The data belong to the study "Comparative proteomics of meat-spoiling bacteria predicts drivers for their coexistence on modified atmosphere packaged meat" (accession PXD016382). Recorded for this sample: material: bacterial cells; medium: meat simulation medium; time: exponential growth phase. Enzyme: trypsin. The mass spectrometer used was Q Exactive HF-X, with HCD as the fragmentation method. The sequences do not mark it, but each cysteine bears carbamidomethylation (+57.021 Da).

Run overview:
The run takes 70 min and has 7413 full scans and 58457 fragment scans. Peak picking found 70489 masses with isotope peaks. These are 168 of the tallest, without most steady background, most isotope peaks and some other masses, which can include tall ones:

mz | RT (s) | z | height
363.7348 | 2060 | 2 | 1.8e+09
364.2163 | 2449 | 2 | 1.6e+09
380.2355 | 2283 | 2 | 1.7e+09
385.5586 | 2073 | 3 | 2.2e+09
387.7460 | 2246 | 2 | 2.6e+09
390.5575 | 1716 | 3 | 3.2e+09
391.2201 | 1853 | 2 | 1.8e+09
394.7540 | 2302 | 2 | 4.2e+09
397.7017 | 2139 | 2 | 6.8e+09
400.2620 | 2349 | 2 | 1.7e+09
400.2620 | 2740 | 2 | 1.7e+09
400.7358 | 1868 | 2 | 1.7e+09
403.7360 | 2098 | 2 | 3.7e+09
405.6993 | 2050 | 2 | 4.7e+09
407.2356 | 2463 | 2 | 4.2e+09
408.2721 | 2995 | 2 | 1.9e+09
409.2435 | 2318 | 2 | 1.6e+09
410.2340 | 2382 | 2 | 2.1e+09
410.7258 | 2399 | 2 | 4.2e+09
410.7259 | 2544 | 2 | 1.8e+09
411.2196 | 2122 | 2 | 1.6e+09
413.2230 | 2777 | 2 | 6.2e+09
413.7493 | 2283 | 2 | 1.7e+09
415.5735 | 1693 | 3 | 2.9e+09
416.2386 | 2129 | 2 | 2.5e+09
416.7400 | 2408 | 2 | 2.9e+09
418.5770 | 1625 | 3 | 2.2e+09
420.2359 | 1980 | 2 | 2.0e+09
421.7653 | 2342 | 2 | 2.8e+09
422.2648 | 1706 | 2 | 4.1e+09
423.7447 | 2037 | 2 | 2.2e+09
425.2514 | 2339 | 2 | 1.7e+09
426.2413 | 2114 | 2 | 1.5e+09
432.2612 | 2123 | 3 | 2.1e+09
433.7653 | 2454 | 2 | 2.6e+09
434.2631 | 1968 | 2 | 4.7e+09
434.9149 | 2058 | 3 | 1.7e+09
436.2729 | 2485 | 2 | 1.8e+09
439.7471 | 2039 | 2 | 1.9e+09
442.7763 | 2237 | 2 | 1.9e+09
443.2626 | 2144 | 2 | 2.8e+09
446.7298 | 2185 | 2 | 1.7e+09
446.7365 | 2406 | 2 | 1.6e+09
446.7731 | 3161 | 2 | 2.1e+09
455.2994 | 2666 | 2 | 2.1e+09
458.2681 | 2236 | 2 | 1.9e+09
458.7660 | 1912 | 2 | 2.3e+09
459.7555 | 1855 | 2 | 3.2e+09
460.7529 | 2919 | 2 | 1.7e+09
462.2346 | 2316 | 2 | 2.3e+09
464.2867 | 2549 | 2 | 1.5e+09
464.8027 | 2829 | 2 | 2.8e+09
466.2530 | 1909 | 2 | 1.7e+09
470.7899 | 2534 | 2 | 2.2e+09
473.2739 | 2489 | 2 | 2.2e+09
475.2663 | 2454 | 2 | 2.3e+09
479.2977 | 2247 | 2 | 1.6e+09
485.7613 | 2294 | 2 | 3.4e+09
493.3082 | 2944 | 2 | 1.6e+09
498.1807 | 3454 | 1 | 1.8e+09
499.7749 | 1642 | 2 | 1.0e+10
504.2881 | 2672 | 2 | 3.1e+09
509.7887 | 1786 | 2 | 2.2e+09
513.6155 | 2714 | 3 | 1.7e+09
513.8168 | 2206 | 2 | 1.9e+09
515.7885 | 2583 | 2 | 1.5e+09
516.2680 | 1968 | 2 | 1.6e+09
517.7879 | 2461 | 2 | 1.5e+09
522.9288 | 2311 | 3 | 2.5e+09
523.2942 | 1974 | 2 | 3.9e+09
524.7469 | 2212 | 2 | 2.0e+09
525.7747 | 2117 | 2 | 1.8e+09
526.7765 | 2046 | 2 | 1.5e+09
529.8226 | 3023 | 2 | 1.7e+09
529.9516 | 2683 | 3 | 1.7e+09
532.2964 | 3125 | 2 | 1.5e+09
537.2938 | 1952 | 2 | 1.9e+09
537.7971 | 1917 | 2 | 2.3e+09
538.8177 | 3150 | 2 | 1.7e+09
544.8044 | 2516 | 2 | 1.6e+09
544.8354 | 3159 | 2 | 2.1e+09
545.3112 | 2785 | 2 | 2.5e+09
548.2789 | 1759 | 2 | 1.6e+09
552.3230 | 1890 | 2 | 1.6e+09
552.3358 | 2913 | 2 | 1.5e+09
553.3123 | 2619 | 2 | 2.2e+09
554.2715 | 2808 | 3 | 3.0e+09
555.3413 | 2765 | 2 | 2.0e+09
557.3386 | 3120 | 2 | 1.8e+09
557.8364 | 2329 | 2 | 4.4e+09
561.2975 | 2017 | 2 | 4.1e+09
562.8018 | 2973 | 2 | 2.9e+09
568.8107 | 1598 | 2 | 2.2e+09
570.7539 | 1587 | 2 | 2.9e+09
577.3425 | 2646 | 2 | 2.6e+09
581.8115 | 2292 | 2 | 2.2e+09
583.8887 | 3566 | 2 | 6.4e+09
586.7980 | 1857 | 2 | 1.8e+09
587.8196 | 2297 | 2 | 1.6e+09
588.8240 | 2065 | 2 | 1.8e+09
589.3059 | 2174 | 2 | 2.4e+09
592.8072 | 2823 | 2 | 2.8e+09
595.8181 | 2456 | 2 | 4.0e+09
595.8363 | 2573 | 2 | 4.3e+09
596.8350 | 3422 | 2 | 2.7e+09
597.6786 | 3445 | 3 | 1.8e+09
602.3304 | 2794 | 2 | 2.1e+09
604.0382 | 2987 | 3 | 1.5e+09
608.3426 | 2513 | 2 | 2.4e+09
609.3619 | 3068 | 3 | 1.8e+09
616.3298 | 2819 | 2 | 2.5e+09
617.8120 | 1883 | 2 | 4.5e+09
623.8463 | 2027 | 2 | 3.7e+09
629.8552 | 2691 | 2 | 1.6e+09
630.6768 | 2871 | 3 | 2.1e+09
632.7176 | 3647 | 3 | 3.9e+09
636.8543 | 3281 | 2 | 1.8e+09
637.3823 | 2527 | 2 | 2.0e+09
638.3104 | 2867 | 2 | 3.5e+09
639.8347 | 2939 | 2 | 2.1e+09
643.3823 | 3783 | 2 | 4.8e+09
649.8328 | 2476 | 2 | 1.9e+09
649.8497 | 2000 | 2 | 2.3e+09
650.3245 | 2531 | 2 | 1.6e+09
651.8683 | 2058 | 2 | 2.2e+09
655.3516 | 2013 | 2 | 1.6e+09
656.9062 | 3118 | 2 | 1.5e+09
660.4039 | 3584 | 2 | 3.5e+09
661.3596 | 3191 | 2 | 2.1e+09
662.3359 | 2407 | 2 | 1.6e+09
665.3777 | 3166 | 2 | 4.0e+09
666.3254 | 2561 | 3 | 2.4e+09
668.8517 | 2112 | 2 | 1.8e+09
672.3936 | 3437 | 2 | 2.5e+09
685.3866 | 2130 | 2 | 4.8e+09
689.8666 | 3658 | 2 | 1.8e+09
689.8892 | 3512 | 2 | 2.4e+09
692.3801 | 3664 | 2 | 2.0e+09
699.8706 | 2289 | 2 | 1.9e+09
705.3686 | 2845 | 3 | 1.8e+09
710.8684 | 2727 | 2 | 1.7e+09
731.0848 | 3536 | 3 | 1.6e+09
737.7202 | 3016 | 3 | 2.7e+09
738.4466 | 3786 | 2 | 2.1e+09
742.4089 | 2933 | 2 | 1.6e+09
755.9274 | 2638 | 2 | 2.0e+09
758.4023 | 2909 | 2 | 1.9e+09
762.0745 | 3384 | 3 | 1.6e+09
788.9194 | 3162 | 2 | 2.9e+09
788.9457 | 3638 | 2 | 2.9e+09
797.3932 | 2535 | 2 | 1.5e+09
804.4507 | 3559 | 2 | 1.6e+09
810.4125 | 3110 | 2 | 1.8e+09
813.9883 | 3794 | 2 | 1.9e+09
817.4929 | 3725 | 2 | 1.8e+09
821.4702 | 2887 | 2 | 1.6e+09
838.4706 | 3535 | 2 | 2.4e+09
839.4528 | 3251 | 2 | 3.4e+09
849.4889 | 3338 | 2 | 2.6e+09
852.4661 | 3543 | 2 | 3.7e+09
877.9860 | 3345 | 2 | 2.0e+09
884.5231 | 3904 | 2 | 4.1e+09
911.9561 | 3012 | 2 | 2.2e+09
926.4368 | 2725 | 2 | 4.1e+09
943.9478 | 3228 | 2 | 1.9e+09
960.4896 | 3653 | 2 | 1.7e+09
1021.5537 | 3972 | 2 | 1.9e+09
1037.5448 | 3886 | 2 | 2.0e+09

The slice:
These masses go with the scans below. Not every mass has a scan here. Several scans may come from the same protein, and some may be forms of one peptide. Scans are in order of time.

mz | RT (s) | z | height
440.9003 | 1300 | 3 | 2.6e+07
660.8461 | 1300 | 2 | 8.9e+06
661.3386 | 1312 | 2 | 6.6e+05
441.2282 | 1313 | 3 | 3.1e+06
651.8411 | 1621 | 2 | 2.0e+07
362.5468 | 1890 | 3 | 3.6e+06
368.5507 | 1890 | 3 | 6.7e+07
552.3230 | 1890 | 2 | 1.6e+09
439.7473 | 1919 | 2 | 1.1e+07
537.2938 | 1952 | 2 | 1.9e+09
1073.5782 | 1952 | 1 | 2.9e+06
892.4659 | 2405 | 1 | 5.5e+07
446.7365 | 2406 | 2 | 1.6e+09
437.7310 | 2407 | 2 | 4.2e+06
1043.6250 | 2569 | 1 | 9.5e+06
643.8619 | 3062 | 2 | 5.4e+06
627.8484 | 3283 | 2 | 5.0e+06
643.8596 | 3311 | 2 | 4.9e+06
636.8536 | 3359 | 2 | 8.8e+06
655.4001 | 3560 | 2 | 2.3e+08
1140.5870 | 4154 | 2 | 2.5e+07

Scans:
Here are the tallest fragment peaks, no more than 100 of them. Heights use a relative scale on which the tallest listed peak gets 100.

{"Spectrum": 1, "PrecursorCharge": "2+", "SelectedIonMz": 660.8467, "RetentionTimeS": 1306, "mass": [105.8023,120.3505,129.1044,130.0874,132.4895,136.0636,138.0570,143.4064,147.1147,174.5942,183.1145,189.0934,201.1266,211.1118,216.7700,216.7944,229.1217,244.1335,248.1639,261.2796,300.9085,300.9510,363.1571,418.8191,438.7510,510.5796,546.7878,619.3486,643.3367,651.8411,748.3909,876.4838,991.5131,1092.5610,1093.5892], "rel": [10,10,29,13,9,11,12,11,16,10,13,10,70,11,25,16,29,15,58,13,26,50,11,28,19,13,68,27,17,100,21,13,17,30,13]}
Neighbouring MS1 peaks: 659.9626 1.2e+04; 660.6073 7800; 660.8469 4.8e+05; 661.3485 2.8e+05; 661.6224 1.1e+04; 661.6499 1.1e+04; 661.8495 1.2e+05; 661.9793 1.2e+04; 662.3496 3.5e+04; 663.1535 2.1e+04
Fragment assignments: 651.8411 prec-H2O++; 201.1266 a2; 546.7878 y10++; 248.1639 y2; 1092.5610 y10; 229.1217 b2; 129.1044 y1-H2O; 619.3486 y6; 748.3909 y7; 438.7510 y8++; 991.5131 y9; 147.1147 y1; 244.1335 internal DK; 876.4838 y8; 130.0874 y1-NH3; 211.1118 b2-H2O
Candidate: EVTDKEGNTVTK 0.99
Source protein: Large ribosomal subunit protein bL17 (rplQ, A0A1D2LJE7)

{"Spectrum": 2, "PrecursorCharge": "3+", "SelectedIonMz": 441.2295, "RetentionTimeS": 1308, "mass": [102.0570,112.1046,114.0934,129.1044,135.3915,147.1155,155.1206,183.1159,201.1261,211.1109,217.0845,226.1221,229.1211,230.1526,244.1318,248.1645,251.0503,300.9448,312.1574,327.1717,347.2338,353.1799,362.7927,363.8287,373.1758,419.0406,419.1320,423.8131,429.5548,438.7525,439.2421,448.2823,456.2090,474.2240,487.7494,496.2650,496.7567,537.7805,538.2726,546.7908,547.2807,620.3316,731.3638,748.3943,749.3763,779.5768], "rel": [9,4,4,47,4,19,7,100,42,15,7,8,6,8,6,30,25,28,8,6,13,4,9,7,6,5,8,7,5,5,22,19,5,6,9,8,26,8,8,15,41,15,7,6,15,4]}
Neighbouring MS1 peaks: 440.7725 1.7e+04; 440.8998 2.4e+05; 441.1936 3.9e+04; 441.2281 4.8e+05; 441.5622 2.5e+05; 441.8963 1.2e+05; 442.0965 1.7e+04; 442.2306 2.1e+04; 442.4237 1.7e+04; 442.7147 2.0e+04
Relative to scan 1, this peptide measures about 0.99 Da heavier. Shared peaks include scan 1's b2, y1 and y2. Moved by the same mass, divided by the ion's charge: scan 1's y6 to 620.3316, y7 to 749.3763, y8++ to 439.2421, y10++ to 547.2807.
Fragment assignments: 129.1044 y1-H2O; 201.1261 a2; 547.2807 y10++; 248.1645 y2; 496.7567 y9++; 439.2421 y8++; 448.2823 y4; 147.1155 y1; 620.3316 y6; 211.1109 b2-H2O; 749.3763 y7; 347.2338 y3; 102.0570 a1; 487.7494 y9-H2O++; 230.1526 y2-H2O; 538.2726 y10-H2O++; 312.1574 b3-H2O; 731.3638 y7-H2O; 217.0845 internal TD; 229.1211 b2; 373.1758 internal DKE; 244.1318 internal DK; 474.2240 internal TDKE
Candidate: EVTDKEGN[+0.9840]TVTK 0.95
Source protein: Large ribosomal subunit protein bL17 (rplQ, A0A1D2LJE7)

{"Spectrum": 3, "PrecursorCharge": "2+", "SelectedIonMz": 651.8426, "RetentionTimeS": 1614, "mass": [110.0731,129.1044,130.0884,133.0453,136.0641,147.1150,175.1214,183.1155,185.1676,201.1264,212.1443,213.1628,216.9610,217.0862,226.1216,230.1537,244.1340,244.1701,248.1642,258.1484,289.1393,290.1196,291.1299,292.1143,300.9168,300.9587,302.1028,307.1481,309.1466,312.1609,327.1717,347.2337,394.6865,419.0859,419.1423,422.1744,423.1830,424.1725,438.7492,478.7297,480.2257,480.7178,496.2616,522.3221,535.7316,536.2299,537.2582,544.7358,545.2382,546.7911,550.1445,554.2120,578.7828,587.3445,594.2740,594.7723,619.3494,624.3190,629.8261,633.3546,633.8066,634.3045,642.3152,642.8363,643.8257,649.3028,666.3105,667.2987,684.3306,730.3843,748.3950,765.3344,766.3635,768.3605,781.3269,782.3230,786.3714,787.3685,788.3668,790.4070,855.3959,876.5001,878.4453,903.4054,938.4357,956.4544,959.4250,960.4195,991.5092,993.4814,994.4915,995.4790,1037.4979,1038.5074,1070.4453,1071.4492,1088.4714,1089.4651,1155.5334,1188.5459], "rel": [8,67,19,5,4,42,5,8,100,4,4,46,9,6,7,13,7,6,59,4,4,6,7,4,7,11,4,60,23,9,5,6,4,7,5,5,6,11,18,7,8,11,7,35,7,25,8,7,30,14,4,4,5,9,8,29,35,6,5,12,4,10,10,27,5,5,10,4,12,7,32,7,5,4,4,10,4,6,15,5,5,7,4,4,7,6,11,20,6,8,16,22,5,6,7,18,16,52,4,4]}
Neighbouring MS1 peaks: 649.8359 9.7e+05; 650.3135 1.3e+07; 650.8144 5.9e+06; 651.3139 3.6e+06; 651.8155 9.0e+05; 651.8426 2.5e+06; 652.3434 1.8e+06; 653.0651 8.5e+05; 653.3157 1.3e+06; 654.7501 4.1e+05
Against scan 1, the neutral mass is about 18.01 Da lighter. The peaks in common include scan 1's y1, y2, y6, y7, y8++ and y10++.
Fragment assignments: 129.1044 y1-H2O; 248.1642 y2; 147.1150 y1; 619.3494 y6; 748.3950 y7; 642.8363 prec-H2O++; 130.0884 y1-NH3; 438.7492 y8++; 546.7911 y10++; 230.1537 y2-H2O; 684.3306 b6; 312.1609 b3; 183.1155 a2; 938.4357 b9-H2O; 730.3843 y7-H2O; 496.2616 y9++; 478.7297 b9++; 347.2337 y3; 1038.5074 b10-H2O iso1; 956.4544 b9; 855.3959 b8; 1037.4979 b10-H2O; 578.7828 b11++; 667.2987 b6-NH3
Candidate: [-18.0106]-EVTDKEGNTVTK 0.70
Source protein: Large ribosomal subunit protein bL17 (rplQ, A0A1D2LJE7), if the peptide is right

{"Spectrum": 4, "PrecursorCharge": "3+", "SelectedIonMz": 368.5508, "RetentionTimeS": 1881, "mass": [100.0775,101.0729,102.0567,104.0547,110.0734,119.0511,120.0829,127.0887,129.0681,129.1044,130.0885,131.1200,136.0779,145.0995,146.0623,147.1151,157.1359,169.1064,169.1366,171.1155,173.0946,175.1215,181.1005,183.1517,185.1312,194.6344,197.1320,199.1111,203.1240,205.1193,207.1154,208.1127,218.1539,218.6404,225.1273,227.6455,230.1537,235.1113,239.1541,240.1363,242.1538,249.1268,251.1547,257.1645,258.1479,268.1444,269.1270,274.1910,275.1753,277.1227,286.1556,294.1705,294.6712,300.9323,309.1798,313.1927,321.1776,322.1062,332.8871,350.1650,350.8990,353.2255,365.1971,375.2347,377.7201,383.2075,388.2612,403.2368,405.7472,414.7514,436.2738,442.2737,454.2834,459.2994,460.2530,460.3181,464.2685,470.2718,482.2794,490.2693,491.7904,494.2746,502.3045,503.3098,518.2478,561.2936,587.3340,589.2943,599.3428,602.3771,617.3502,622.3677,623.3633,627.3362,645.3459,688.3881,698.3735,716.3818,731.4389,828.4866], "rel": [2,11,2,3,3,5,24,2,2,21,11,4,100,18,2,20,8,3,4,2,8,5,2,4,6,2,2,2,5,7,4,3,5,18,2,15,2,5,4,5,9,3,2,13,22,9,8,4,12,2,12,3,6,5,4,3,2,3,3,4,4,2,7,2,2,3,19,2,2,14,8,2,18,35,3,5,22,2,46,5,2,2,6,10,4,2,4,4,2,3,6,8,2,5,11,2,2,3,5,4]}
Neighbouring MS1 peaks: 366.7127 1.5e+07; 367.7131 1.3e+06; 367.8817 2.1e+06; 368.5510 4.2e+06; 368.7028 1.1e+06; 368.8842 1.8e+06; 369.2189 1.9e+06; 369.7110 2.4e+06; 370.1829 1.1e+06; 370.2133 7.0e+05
Fragment assignments: 136.0779 Imm-Y; 482.2794 b4; 459.2994 y4; 464.2685 b4-H2O; 258.1479 y2-NH3; 129.1044 y1-H2O; 147.1151 y1; 388.2612 y3; 454.2834 a4; 257.1645 y2-H2O; 275.1753 y2; 286.1556 b2; 645.3459 b5; 101.0729 Imm-Q; 130.0885 y1-NH3; 268.1444 b2-H2O; 242.1538 internal LQ; 269.1270 b2-NH3; 157.1359 internal AL-CO; 622.3677 y5; 365.1971 b3-H2O; 185.1312 internal AL; 617.3502 a5; 627.3362 b5-H2O; 235.1113 internal YA; 207.1154 internal YA-CO; 169.1366 internal PV-CO; 383.2075 b3; 313.1927 internal ALQ; 716.3818 b6; 197.1320 internal PV; 698.3735 b6-H2O; 442.2737 y4-NH3; 102.0567 a1; 688.3881 a6; 230.1537 y4++; 194.6344 y3++
Candidate: ERPVYALQK 0.99
Source protein: Large ribosomal subunit protein bL17 (rplQ, A0A1D2LJE7)

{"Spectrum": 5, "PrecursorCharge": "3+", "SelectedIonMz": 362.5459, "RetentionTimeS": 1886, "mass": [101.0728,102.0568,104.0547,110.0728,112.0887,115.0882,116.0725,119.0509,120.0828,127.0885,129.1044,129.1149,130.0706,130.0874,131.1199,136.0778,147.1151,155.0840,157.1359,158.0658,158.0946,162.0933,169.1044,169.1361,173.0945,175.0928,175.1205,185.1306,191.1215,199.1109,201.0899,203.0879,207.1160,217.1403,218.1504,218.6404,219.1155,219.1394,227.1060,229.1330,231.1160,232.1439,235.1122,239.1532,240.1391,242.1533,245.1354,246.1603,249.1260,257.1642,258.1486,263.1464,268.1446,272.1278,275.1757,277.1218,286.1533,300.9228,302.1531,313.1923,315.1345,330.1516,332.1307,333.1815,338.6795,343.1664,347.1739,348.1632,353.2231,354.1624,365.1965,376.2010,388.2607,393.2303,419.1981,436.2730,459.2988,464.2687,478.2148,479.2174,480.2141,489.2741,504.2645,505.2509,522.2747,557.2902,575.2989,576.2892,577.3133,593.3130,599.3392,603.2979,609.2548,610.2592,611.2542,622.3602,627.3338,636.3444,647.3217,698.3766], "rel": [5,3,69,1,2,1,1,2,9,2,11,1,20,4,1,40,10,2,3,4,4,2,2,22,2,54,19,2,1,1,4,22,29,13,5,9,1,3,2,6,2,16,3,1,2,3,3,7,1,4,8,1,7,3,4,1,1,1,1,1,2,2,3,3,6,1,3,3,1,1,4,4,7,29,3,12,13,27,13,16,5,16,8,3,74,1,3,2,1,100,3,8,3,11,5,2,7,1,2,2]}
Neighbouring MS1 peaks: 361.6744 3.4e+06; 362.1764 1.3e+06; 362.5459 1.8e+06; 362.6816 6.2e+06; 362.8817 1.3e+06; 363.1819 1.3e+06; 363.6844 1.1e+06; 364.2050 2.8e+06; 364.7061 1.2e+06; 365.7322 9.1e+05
Fragment assignments: no ion series assigned
Candidate: no confident match

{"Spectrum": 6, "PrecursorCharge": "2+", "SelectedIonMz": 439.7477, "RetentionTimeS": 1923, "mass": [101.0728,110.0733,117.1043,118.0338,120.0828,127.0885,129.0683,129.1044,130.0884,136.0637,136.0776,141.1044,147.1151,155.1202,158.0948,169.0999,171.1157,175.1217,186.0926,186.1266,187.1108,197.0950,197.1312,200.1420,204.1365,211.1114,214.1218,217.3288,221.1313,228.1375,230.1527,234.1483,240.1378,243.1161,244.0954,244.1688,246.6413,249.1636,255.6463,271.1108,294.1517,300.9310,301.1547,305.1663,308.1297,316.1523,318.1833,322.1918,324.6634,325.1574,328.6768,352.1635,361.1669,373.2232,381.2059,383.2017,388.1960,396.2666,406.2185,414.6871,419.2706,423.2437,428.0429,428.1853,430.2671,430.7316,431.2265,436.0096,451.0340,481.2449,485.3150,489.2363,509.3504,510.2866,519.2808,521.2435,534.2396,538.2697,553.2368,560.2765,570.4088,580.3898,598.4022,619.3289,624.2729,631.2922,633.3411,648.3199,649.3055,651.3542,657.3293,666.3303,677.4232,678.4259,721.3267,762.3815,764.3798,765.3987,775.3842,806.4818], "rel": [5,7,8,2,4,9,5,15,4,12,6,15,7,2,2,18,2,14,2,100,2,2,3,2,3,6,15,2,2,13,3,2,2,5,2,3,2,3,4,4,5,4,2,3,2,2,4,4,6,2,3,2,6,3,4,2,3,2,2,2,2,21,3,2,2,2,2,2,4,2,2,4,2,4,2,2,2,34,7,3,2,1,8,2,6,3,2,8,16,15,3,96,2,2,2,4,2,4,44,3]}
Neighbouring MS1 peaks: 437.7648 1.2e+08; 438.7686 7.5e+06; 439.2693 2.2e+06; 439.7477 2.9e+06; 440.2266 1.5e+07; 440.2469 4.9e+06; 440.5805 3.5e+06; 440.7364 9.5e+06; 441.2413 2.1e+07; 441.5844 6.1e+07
Fragment assignments: 538.2697 y4; 651.3542 y5; 129.1044 y1-H2O; 228.1375 b2; 147.1151 y1; 211.1114 b2-NH3; 120.0828 Imm-F; 130.0884 y1-NH3; 244.1688 y2; 521.2435 y4-NH3; 200.1420 a2
Candidate: NILFM[+15.9949]PK 0.60; or LVQYAER 0.15
More than one sequence is compatible with the scan.
Source protein: Putative transporter subunit: ATP-binding component of ABC superfamily (ybbL, A0A0R2J032, Carnobacterium maltaromaticum), if the peptide is right
Looks chimeric with: KVVISAPASGDM[+15.9949]K [z=3] - 294.1517 y2; 553.2368 y5; 598.4022 b6; 624.2729 y6; 721.3267 y7

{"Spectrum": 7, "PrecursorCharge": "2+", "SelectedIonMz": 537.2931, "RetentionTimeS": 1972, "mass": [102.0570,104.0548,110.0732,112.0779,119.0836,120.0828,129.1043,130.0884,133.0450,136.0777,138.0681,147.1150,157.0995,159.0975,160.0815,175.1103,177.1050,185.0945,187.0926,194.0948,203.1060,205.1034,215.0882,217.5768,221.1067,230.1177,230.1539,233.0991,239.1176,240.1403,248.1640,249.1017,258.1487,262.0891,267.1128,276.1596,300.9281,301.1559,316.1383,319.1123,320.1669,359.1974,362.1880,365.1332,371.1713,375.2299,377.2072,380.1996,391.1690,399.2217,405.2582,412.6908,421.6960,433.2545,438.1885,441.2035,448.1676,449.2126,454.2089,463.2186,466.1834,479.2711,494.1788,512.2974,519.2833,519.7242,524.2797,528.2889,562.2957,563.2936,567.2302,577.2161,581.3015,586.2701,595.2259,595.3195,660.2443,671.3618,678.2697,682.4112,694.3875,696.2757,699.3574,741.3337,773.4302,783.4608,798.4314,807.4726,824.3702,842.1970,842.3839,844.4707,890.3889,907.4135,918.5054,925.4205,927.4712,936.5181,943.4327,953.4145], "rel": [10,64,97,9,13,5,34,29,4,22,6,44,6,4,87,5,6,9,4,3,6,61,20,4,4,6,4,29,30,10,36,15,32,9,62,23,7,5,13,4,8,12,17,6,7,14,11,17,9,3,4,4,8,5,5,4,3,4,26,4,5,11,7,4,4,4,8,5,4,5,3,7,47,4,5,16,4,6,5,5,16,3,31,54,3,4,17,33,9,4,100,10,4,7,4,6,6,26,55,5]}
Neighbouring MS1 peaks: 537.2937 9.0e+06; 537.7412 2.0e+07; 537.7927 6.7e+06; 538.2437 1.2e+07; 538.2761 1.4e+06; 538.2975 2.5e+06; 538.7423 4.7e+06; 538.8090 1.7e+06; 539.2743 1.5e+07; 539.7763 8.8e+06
Fragment assignments: 110.0732 Imm-H; 267.1128 b2; 147.1150 y1; 129.1043 y1-H2O; 807.4726 y7; 258.1487 y2-H2O; 699.3574 b6; 239.1176 a2; 130.0884 y1-NH3; 936.5181 y8; 276.1596 y2; 136.0777 Imm-Y; 362.1880 b3-H2O; 798.4314 b7; 380.1996 b3; 694.3875 y6; 595.3195 y5; 249.1017 b2-H2O; 375.2299 y3; 479.2711 b4; 102.0570 Imm-E; 240.1403 b4++; 320.1669 internal VGY; 671.3618 a6; 927.4712 b8; 528.2889 prec-H2O++; 433.2545 internal IVGY; 918.5054 y8-H2O; 449.2126 internal GYVE
Candidate: HEIVGYVEK 0.99
Source protein: Large ribosomal subunit protein bL17 (rplQ, A0A1D2LJE7)
Looks chimeric with: MTTCGFETK [z=2] - 233.0991 b2; 248.1640 y2; 377.2072 y3; 494.1788 b4; 524.2797 y4; 581.3015 y5; 741.3337 y6; 842.3839 y7; 943.4327 y8

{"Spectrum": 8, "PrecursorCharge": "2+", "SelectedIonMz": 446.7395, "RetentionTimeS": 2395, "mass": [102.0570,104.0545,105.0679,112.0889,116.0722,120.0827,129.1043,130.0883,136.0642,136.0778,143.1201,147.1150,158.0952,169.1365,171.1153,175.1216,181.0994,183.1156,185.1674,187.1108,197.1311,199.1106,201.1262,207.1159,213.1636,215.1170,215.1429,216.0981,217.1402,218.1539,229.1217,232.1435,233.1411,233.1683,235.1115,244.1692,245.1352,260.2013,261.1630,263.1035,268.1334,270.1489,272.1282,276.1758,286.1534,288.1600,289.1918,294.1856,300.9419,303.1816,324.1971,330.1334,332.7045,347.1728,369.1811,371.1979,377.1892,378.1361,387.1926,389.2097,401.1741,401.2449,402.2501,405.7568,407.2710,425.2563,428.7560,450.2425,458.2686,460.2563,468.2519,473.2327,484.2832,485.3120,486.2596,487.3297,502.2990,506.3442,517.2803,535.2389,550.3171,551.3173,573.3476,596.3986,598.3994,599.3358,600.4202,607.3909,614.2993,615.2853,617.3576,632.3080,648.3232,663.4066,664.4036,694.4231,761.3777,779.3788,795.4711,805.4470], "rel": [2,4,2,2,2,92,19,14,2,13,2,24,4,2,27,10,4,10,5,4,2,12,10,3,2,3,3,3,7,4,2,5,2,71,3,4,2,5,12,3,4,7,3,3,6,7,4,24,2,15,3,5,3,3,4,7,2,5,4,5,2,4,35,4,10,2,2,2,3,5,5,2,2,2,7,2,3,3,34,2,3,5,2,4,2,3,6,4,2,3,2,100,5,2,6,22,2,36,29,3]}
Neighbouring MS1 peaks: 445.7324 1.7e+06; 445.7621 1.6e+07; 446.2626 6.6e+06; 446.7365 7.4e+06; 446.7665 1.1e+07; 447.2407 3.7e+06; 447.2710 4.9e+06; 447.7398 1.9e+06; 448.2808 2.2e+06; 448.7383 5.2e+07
Fragment assignments: 632.3080 y6; 120.0827 Imm-F; 233.1683 a2; 779.3788 y7; 402.2501 y4; 517.2803 y5; 171.1153 internal VA; 303.1816 y3; 261.1630 b2; 175.1216 y1; 286.1534 y3-NH3; 330.1334 internal DDV; 378.1361 internal FDD; 232.1435 y2; 158.0952 y1-NH3; 215.1170 y2-NH3; 615.2853 y6-NH3; 401.1741 internal DDVA; 614.2993 y6-H2O; 112.0889 Imm-R-NH3; 143.1201 internal VA-CO
Candidate: LFDDVAGR 0.90
Source protein: Large ribosomal subunit protein bL17 (rplQ, A0A1D2LJE7)

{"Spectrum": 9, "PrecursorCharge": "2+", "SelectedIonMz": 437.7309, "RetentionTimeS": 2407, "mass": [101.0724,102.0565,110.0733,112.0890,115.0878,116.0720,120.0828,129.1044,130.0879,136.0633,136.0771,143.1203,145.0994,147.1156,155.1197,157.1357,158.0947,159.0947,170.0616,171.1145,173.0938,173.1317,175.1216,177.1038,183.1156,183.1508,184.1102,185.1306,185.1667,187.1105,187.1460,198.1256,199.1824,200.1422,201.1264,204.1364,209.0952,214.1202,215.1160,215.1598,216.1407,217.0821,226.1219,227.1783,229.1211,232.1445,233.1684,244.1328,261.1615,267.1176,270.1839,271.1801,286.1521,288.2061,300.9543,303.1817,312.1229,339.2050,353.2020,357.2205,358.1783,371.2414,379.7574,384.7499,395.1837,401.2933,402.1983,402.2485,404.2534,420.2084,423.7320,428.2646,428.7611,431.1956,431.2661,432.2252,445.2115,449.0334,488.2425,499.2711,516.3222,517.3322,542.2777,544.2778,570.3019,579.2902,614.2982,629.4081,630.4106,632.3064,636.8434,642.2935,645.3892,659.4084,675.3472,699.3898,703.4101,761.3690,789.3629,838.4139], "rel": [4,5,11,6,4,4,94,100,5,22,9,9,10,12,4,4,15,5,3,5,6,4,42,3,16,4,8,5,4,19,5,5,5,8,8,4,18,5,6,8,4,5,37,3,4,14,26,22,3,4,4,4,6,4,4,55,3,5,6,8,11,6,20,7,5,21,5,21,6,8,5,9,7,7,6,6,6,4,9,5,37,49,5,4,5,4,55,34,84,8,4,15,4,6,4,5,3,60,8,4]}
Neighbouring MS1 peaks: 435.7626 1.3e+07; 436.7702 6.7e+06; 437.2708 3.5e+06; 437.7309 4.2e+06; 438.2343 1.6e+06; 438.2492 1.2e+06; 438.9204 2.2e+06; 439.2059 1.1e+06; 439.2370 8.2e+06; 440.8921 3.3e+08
Against scan 8, this peptide measures about 18.02 Da lighter. Shared peaks include that scan's b2, y1, y2, y3 and y4. Moved by the same mass: scan 8's y5 to 499.2711, y6 to 614.2982, y7 to 761.3690.
Fragment assignments: 120.0828 Imm-F; 761.3690 y7; 303.1817 y3; 614.2982 y6; 175.1216 y1; 233.1684 a2; 402.2485 y4; 158.0947 y1-NH3; 232.1445 y2; 358.1783 b3-H2O; 112.0890 Imm-R-NH3; 286.1521 y3-NH3; 215.1160 y2-NH3; 499.2711 y5; 312.1229 internal DD[-18.0106]V; 261.1615 b2
Candidate: LFDD[-18.0106]VAGR 0.75; or LFD[-18.0106]DVAGR 0.15
These differ only in where the modification sits.
Source protein: Large ribosomal subunit protein bL17 (rplQ, A0A1D2LJE7)

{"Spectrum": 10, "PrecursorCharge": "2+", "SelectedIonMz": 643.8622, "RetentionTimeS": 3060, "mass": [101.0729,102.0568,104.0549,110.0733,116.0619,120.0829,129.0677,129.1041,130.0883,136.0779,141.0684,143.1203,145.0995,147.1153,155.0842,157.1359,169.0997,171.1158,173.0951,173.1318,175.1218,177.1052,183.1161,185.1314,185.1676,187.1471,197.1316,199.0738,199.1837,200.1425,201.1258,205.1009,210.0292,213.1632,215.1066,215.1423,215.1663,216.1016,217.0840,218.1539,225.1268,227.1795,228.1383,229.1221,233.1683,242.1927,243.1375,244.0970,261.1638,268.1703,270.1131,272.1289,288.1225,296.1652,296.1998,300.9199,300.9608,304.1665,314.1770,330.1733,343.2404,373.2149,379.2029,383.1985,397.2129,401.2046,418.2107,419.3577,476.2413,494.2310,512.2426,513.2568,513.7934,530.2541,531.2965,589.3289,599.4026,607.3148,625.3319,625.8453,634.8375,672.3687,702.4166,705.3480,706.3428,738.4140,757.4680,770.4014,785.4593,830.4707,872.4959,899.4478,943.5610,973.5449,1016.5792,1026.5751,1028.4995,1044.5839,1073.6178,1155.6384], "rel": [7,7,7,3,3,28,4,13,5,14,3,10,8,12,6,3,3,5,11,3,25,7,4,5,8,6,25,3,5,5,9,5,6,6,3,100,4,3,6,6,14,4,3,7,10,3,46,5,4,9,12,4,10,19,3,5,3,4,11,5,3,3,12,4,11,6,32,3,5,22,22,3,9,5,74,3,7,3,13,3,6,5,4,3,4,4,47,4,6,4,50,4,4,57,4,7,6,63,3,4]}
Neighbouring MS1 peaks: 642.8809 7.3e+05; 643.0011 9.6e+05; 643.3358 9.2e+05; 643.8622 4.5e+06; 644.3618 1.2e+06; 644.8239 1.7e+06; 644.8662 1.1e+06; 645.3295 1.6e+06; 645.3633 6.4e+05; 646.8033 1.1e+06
Fragment assignments: no ion series assigned
Candidate: not identified

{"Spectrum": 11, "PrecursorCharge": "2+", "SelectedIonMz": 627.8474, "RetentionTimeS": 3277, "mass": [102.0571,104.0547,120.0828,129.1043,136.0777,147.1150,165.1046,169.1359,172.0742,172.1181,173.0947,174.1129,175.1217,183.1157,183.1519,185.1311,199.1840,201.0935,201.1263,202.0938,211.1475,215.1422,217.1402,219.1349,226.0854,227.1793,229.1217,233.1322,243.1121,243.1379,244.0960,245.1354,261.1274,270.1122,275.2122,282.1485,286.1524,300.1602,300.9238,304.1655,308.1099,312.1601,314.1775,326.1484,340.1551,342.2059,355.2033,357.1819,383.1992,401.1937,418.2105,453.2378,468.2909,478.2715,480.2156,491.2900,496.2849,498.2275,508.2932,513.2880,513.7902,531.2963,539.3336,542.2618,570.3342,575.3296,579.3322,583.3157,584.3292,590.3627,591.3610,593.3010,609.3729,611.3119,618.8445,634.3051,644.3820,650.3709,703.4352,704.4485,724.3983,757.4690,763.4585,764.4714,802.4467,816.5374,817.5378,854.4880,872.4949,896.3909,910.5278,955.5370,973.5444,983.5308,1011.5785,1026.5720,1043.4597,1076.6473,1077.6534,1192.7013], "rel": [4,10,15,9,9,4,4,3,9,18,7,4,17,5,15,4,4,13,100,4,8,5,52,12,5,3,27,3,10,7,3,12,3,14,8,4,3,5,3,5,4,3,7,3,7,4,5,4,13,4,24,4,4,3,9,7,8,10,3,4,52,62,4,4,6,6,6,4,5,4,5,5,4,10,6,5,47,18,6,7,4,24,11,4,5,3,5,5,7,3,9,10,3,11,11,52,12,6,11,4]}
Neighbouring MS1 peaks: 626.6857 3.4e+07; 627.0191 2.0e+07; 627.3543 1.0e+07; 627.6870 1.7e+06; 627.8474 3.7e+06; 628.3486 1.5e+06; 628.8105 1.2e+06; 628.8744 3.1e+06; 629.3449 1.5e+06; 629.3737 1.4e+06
Fragment assignments: 201.1263 a2; 531.2963 y4; 1026.5720 y9; 513.7902 y9++; 644.3820 y5; 229.1217 b2; 757.4690 y6; 418.2105 y3; 175.1217 y1; 270.1122 internal AT[-18.0106]D; 383.1992 b4; 498.2275 b5; 955.5370 y8; 611.3119 b6; 480.2156 b5-H2O; 872.4949 y7; 314.1775 y5-NH3++; 618.8445 prec-H2O++; 570.3342 y10++; 304.1655 y2; 854.4880 y7-H2O; 226.0854 internal NE-H2O; 593.3010 b6-H2O; 300.1602 b3; 355.2033 a4; 724.3983 b7; 199.1840 internal LI-CO; 513.2880 y4-H2O; 282.1485 b3-H2O; 357.1819 internal INE; 583.3157 a6; 102.0571 Imm-E; 185.1311 internal LA; 342.2059 internal DLI; 227.1793 internal LI; 244.0960 internal NE; 478.2715 y8++; 286.1524 y2-H2O; 312.1601 internal T[-18.0106]DL
Candidate: DLAT[-18.0106]DLIINER 0.60; or DLATD[-18.0106]LIINER 0.30
These differ only in where the modification sits.
Source protein: Large ribosomal subunit protein bL17 (rplQ, A0A1D2LJE7)

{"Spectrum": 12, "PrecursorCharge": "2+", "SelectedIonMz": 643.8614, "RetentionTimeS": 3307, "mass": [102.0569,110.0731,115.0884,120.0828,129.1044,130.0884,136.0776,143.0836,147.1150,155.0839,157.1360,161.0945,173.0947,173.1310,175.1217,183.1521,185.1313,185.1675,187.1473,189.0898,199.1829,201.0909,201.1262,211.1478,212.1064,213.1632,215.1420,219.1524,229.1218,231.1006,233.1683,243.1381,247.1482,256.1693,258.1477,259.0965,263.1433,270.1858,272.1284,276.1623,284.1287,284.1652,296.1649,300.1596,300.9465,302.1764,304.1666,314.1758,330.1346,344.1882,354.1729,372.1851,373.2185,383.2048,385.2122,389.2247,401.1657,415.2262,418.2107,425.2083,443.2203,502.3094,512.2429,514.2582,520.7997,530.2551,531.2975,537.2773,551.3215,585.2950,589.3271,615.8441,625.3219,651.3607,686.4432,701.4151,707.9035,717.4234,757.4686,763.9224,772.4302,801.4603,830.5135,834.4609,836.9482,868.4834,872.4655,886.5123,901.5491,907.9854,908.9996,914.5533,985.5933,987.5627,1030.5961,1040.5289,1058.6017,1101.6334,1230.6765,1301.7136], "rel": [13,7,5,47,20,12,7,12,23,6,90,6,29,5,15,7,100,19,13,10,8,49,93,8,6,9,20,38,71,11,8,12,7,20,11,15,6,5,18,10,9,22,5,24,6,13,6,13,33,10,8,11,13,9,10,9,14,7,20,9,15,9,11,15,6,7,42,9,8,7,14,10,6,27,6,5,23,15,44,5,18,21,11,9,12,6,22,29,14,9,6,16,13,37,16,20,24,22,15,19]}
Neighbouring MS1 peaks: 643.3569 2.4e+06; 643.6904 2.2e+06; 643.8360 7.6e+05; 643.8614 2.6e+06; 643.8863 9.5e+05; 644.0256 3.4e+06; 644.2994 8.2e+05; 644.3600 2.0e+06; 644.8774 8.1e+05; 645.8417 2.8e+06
Fragment assignments: no ion series assigned
Candidate: no peptide assigned

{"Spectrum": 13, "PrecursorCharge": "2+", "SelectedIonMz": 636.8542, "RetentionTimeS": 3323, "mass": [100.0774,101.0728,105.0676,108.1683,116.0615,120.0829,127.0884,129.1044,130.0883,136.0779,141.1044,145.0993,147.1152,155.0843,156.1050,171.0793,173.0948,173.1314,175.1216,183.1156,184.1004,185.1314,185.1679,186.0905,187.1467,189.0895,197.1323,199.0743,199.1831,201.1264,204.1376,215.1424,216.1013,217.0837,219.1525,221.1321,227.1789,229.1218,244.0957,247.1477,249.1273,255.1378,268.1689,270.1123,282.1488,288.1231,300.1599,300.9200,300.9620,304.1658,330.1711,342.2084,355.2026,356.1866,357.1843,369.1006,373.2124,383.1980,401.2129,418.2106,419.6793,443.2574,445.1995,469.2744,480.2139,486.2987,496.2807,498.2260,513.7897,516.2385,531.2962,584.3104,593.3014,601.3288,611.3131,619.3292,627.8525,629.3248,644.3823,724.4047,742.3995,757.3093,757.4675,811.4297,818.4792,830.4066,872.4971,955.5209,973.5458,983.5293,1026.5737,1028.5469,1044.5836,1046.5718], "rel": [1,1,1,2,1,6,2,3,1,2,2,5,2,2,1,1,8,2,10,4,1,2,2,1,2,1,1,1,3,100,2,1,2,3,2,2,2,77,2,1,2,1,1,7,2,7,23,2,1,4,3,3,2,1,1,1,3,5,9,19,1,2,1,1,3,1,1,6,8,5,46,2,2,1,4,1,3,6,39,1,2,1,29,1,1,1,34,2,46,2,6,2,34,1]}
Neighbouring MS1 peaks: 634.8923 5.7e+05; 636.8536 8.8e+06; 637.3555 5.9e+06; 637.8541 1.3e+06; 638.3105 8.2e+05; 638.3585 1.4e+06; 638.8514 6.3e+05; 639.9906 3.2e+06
Fragment assignments: 201.1264 a2; 229.1218 b2; 973.5458 y8; 531.2962 y4; 644.3823 y5; 1044.5836 y9; 872.4971 y7; 757.4675 y6; 300.1599 b3; 418.2106 y3; 175.1216 y1; 401.2129 b4; 513.7897 y9-H2O++; 173.0948 internal AT; 288.1231 internal ATD; 270.1123 internal ATD-H2O; 629.3248 b6; 1026.5737 y9-H2O; 498.2260 b5-H2O; 516.2385 b5; 383.1980 b4-H2O; 145.0993 internal AT-CO; 304.1658 y2; 611.3131 b6-H2O; 330.1711 internal TDL; 373.2124 a4; 199.1831 internal LI-CO; 627.8525 prec-H2O++; 217.0837 internal TD; 342.2084 internal DLI; 216.1013 internal NE-CO; 244.0957 internal NE; 185.1314 internal LA; 443.2574 internal TDLI; 227.1789 internal LI; 282.1488 b3-H2O; 155.0843 internal AT-H2O; 601.3288 a6; 724.4047 b7-H2O; 357.1843 internal INE; 199.0743 internal TD-H2O; 189.0895 internal TD-CO
Candidate: DLATDLIINER 0.99
Source protein: Large ribosomal subunit protein bL17 (rplQ, A0A1D2LJE7)

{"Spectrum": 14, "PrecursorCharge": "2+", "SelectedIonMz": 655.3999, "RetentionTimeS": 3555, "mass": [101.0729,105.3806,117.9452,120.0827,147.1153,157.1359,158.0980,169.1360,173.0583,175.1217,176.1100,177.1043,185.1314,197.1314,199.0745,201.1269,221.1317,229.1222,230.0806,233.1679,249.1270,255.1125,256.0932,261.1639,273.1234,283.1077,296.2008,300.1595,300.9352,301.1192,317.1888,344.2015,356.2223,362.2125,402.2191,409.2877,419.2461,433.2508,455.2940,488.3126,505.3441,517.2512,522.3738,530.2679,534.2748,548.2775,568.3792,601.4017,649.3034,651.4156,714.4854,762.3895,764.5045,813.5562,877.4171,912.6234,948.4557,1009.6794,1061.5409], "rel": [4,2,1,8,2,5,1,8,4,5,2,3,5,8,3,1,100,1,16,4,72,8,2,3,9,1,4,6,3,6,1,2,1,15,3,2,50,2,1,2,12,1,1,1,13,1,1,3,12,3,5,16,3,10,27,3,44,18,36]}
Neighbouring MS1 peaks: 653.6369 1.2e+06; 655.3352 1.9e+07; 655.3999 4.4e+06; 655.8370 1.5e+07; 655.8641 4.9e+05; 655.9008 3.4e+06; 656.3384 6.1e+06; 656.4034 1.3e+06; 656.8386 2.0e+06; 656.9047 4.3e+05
Fragment assignments: 1009.6794 y9; 230.0806 b3; 505.3441 y9++; 813.5562 y7; 273.1234 a4; 301.1192 b4; 714.4854 y6; 173.0583 b2; 912.6234 y8; 601.4017 y5; 147.1153 y1; 488.3126 y4; 283.1077 b4-H2O
Candidate: GDGAPVVIIELVK 0.90
Source protein: Large ribosomal subunit protein bL17 (rplQ, A0A1D2LJE7)
Looks chimeric with: TFLADLDDPFR [z=2] - 175.1217 y1; 249.1270 b2; 362.2125 b3; 419.2461 y3; 433.2508 b4; 534.2748 y4; 548.2775 b5; 649.3034 y5; 762.3895 y6; 877.4171 y7; 948.4557 y8; 1061.5409 y9

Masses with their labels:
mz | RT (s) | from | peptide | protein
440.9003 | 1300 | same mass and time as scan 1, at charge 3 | EVTDKEGNTVTK | rplQ
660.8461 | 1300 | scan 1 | EVTDKEGNTVTK | rplQ
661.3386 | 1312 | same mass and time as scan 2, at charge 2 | EVTDKEGN[+0.9840]TVTK | rplQ
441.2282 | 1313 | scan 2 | EVTDKEGN[+0.9840]TVTK | rplQ
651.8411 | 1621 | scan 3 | [-18.0106]-EVTDKEGNTVTK (uncertain) | rplQ, if the peptide is right
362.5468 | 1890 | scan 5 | no label | -
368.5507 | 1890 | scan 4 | ERPVYALQK | rplQ
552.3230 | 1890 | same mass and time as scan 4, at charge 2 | ERPVYALQK | rplQ
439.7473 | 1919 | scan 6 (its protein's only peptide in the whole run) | NILFM[+15.9949]PK (uncertain) | ybbL, if the peptide is right (rests on one peptide)
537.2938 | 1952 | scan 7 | HEIVGYVEK | rplQ
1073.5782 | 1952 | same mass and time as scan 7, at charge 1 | HEIVGYVEK | rplQ
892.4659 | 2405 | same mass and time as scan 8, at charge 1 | LFDDVAGR | rplQ
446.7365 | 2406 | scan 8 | LFDDVAGR | rplQ
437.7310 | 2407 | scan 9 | LFDD[-18.0106]VAGR (site uncertain) | rplQ
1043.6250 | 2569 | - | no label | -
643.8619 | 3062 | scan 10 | no label | -
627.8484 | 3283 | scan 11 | DLAT[-18.0106]DLIINER (site uncertain) | rplQ
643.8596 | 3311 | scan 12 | no label | -
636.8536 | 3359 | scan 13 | DLATDLIINER | rplQ
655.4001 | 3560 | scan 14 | GDGAPVVIIELVK | rplQ
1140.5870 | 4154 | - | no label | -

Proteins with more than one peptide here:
- Scans 1, 2, 4, 7, 8, 9, 11, 13 and 14: 6 peptides of Large ribosomal subunit protein bL17 (rplQ, A0A1D2LJE7). These scans cover residues 19-29, 68-105 and 124-136 of its 136 residues. Scan 3 may belong here too.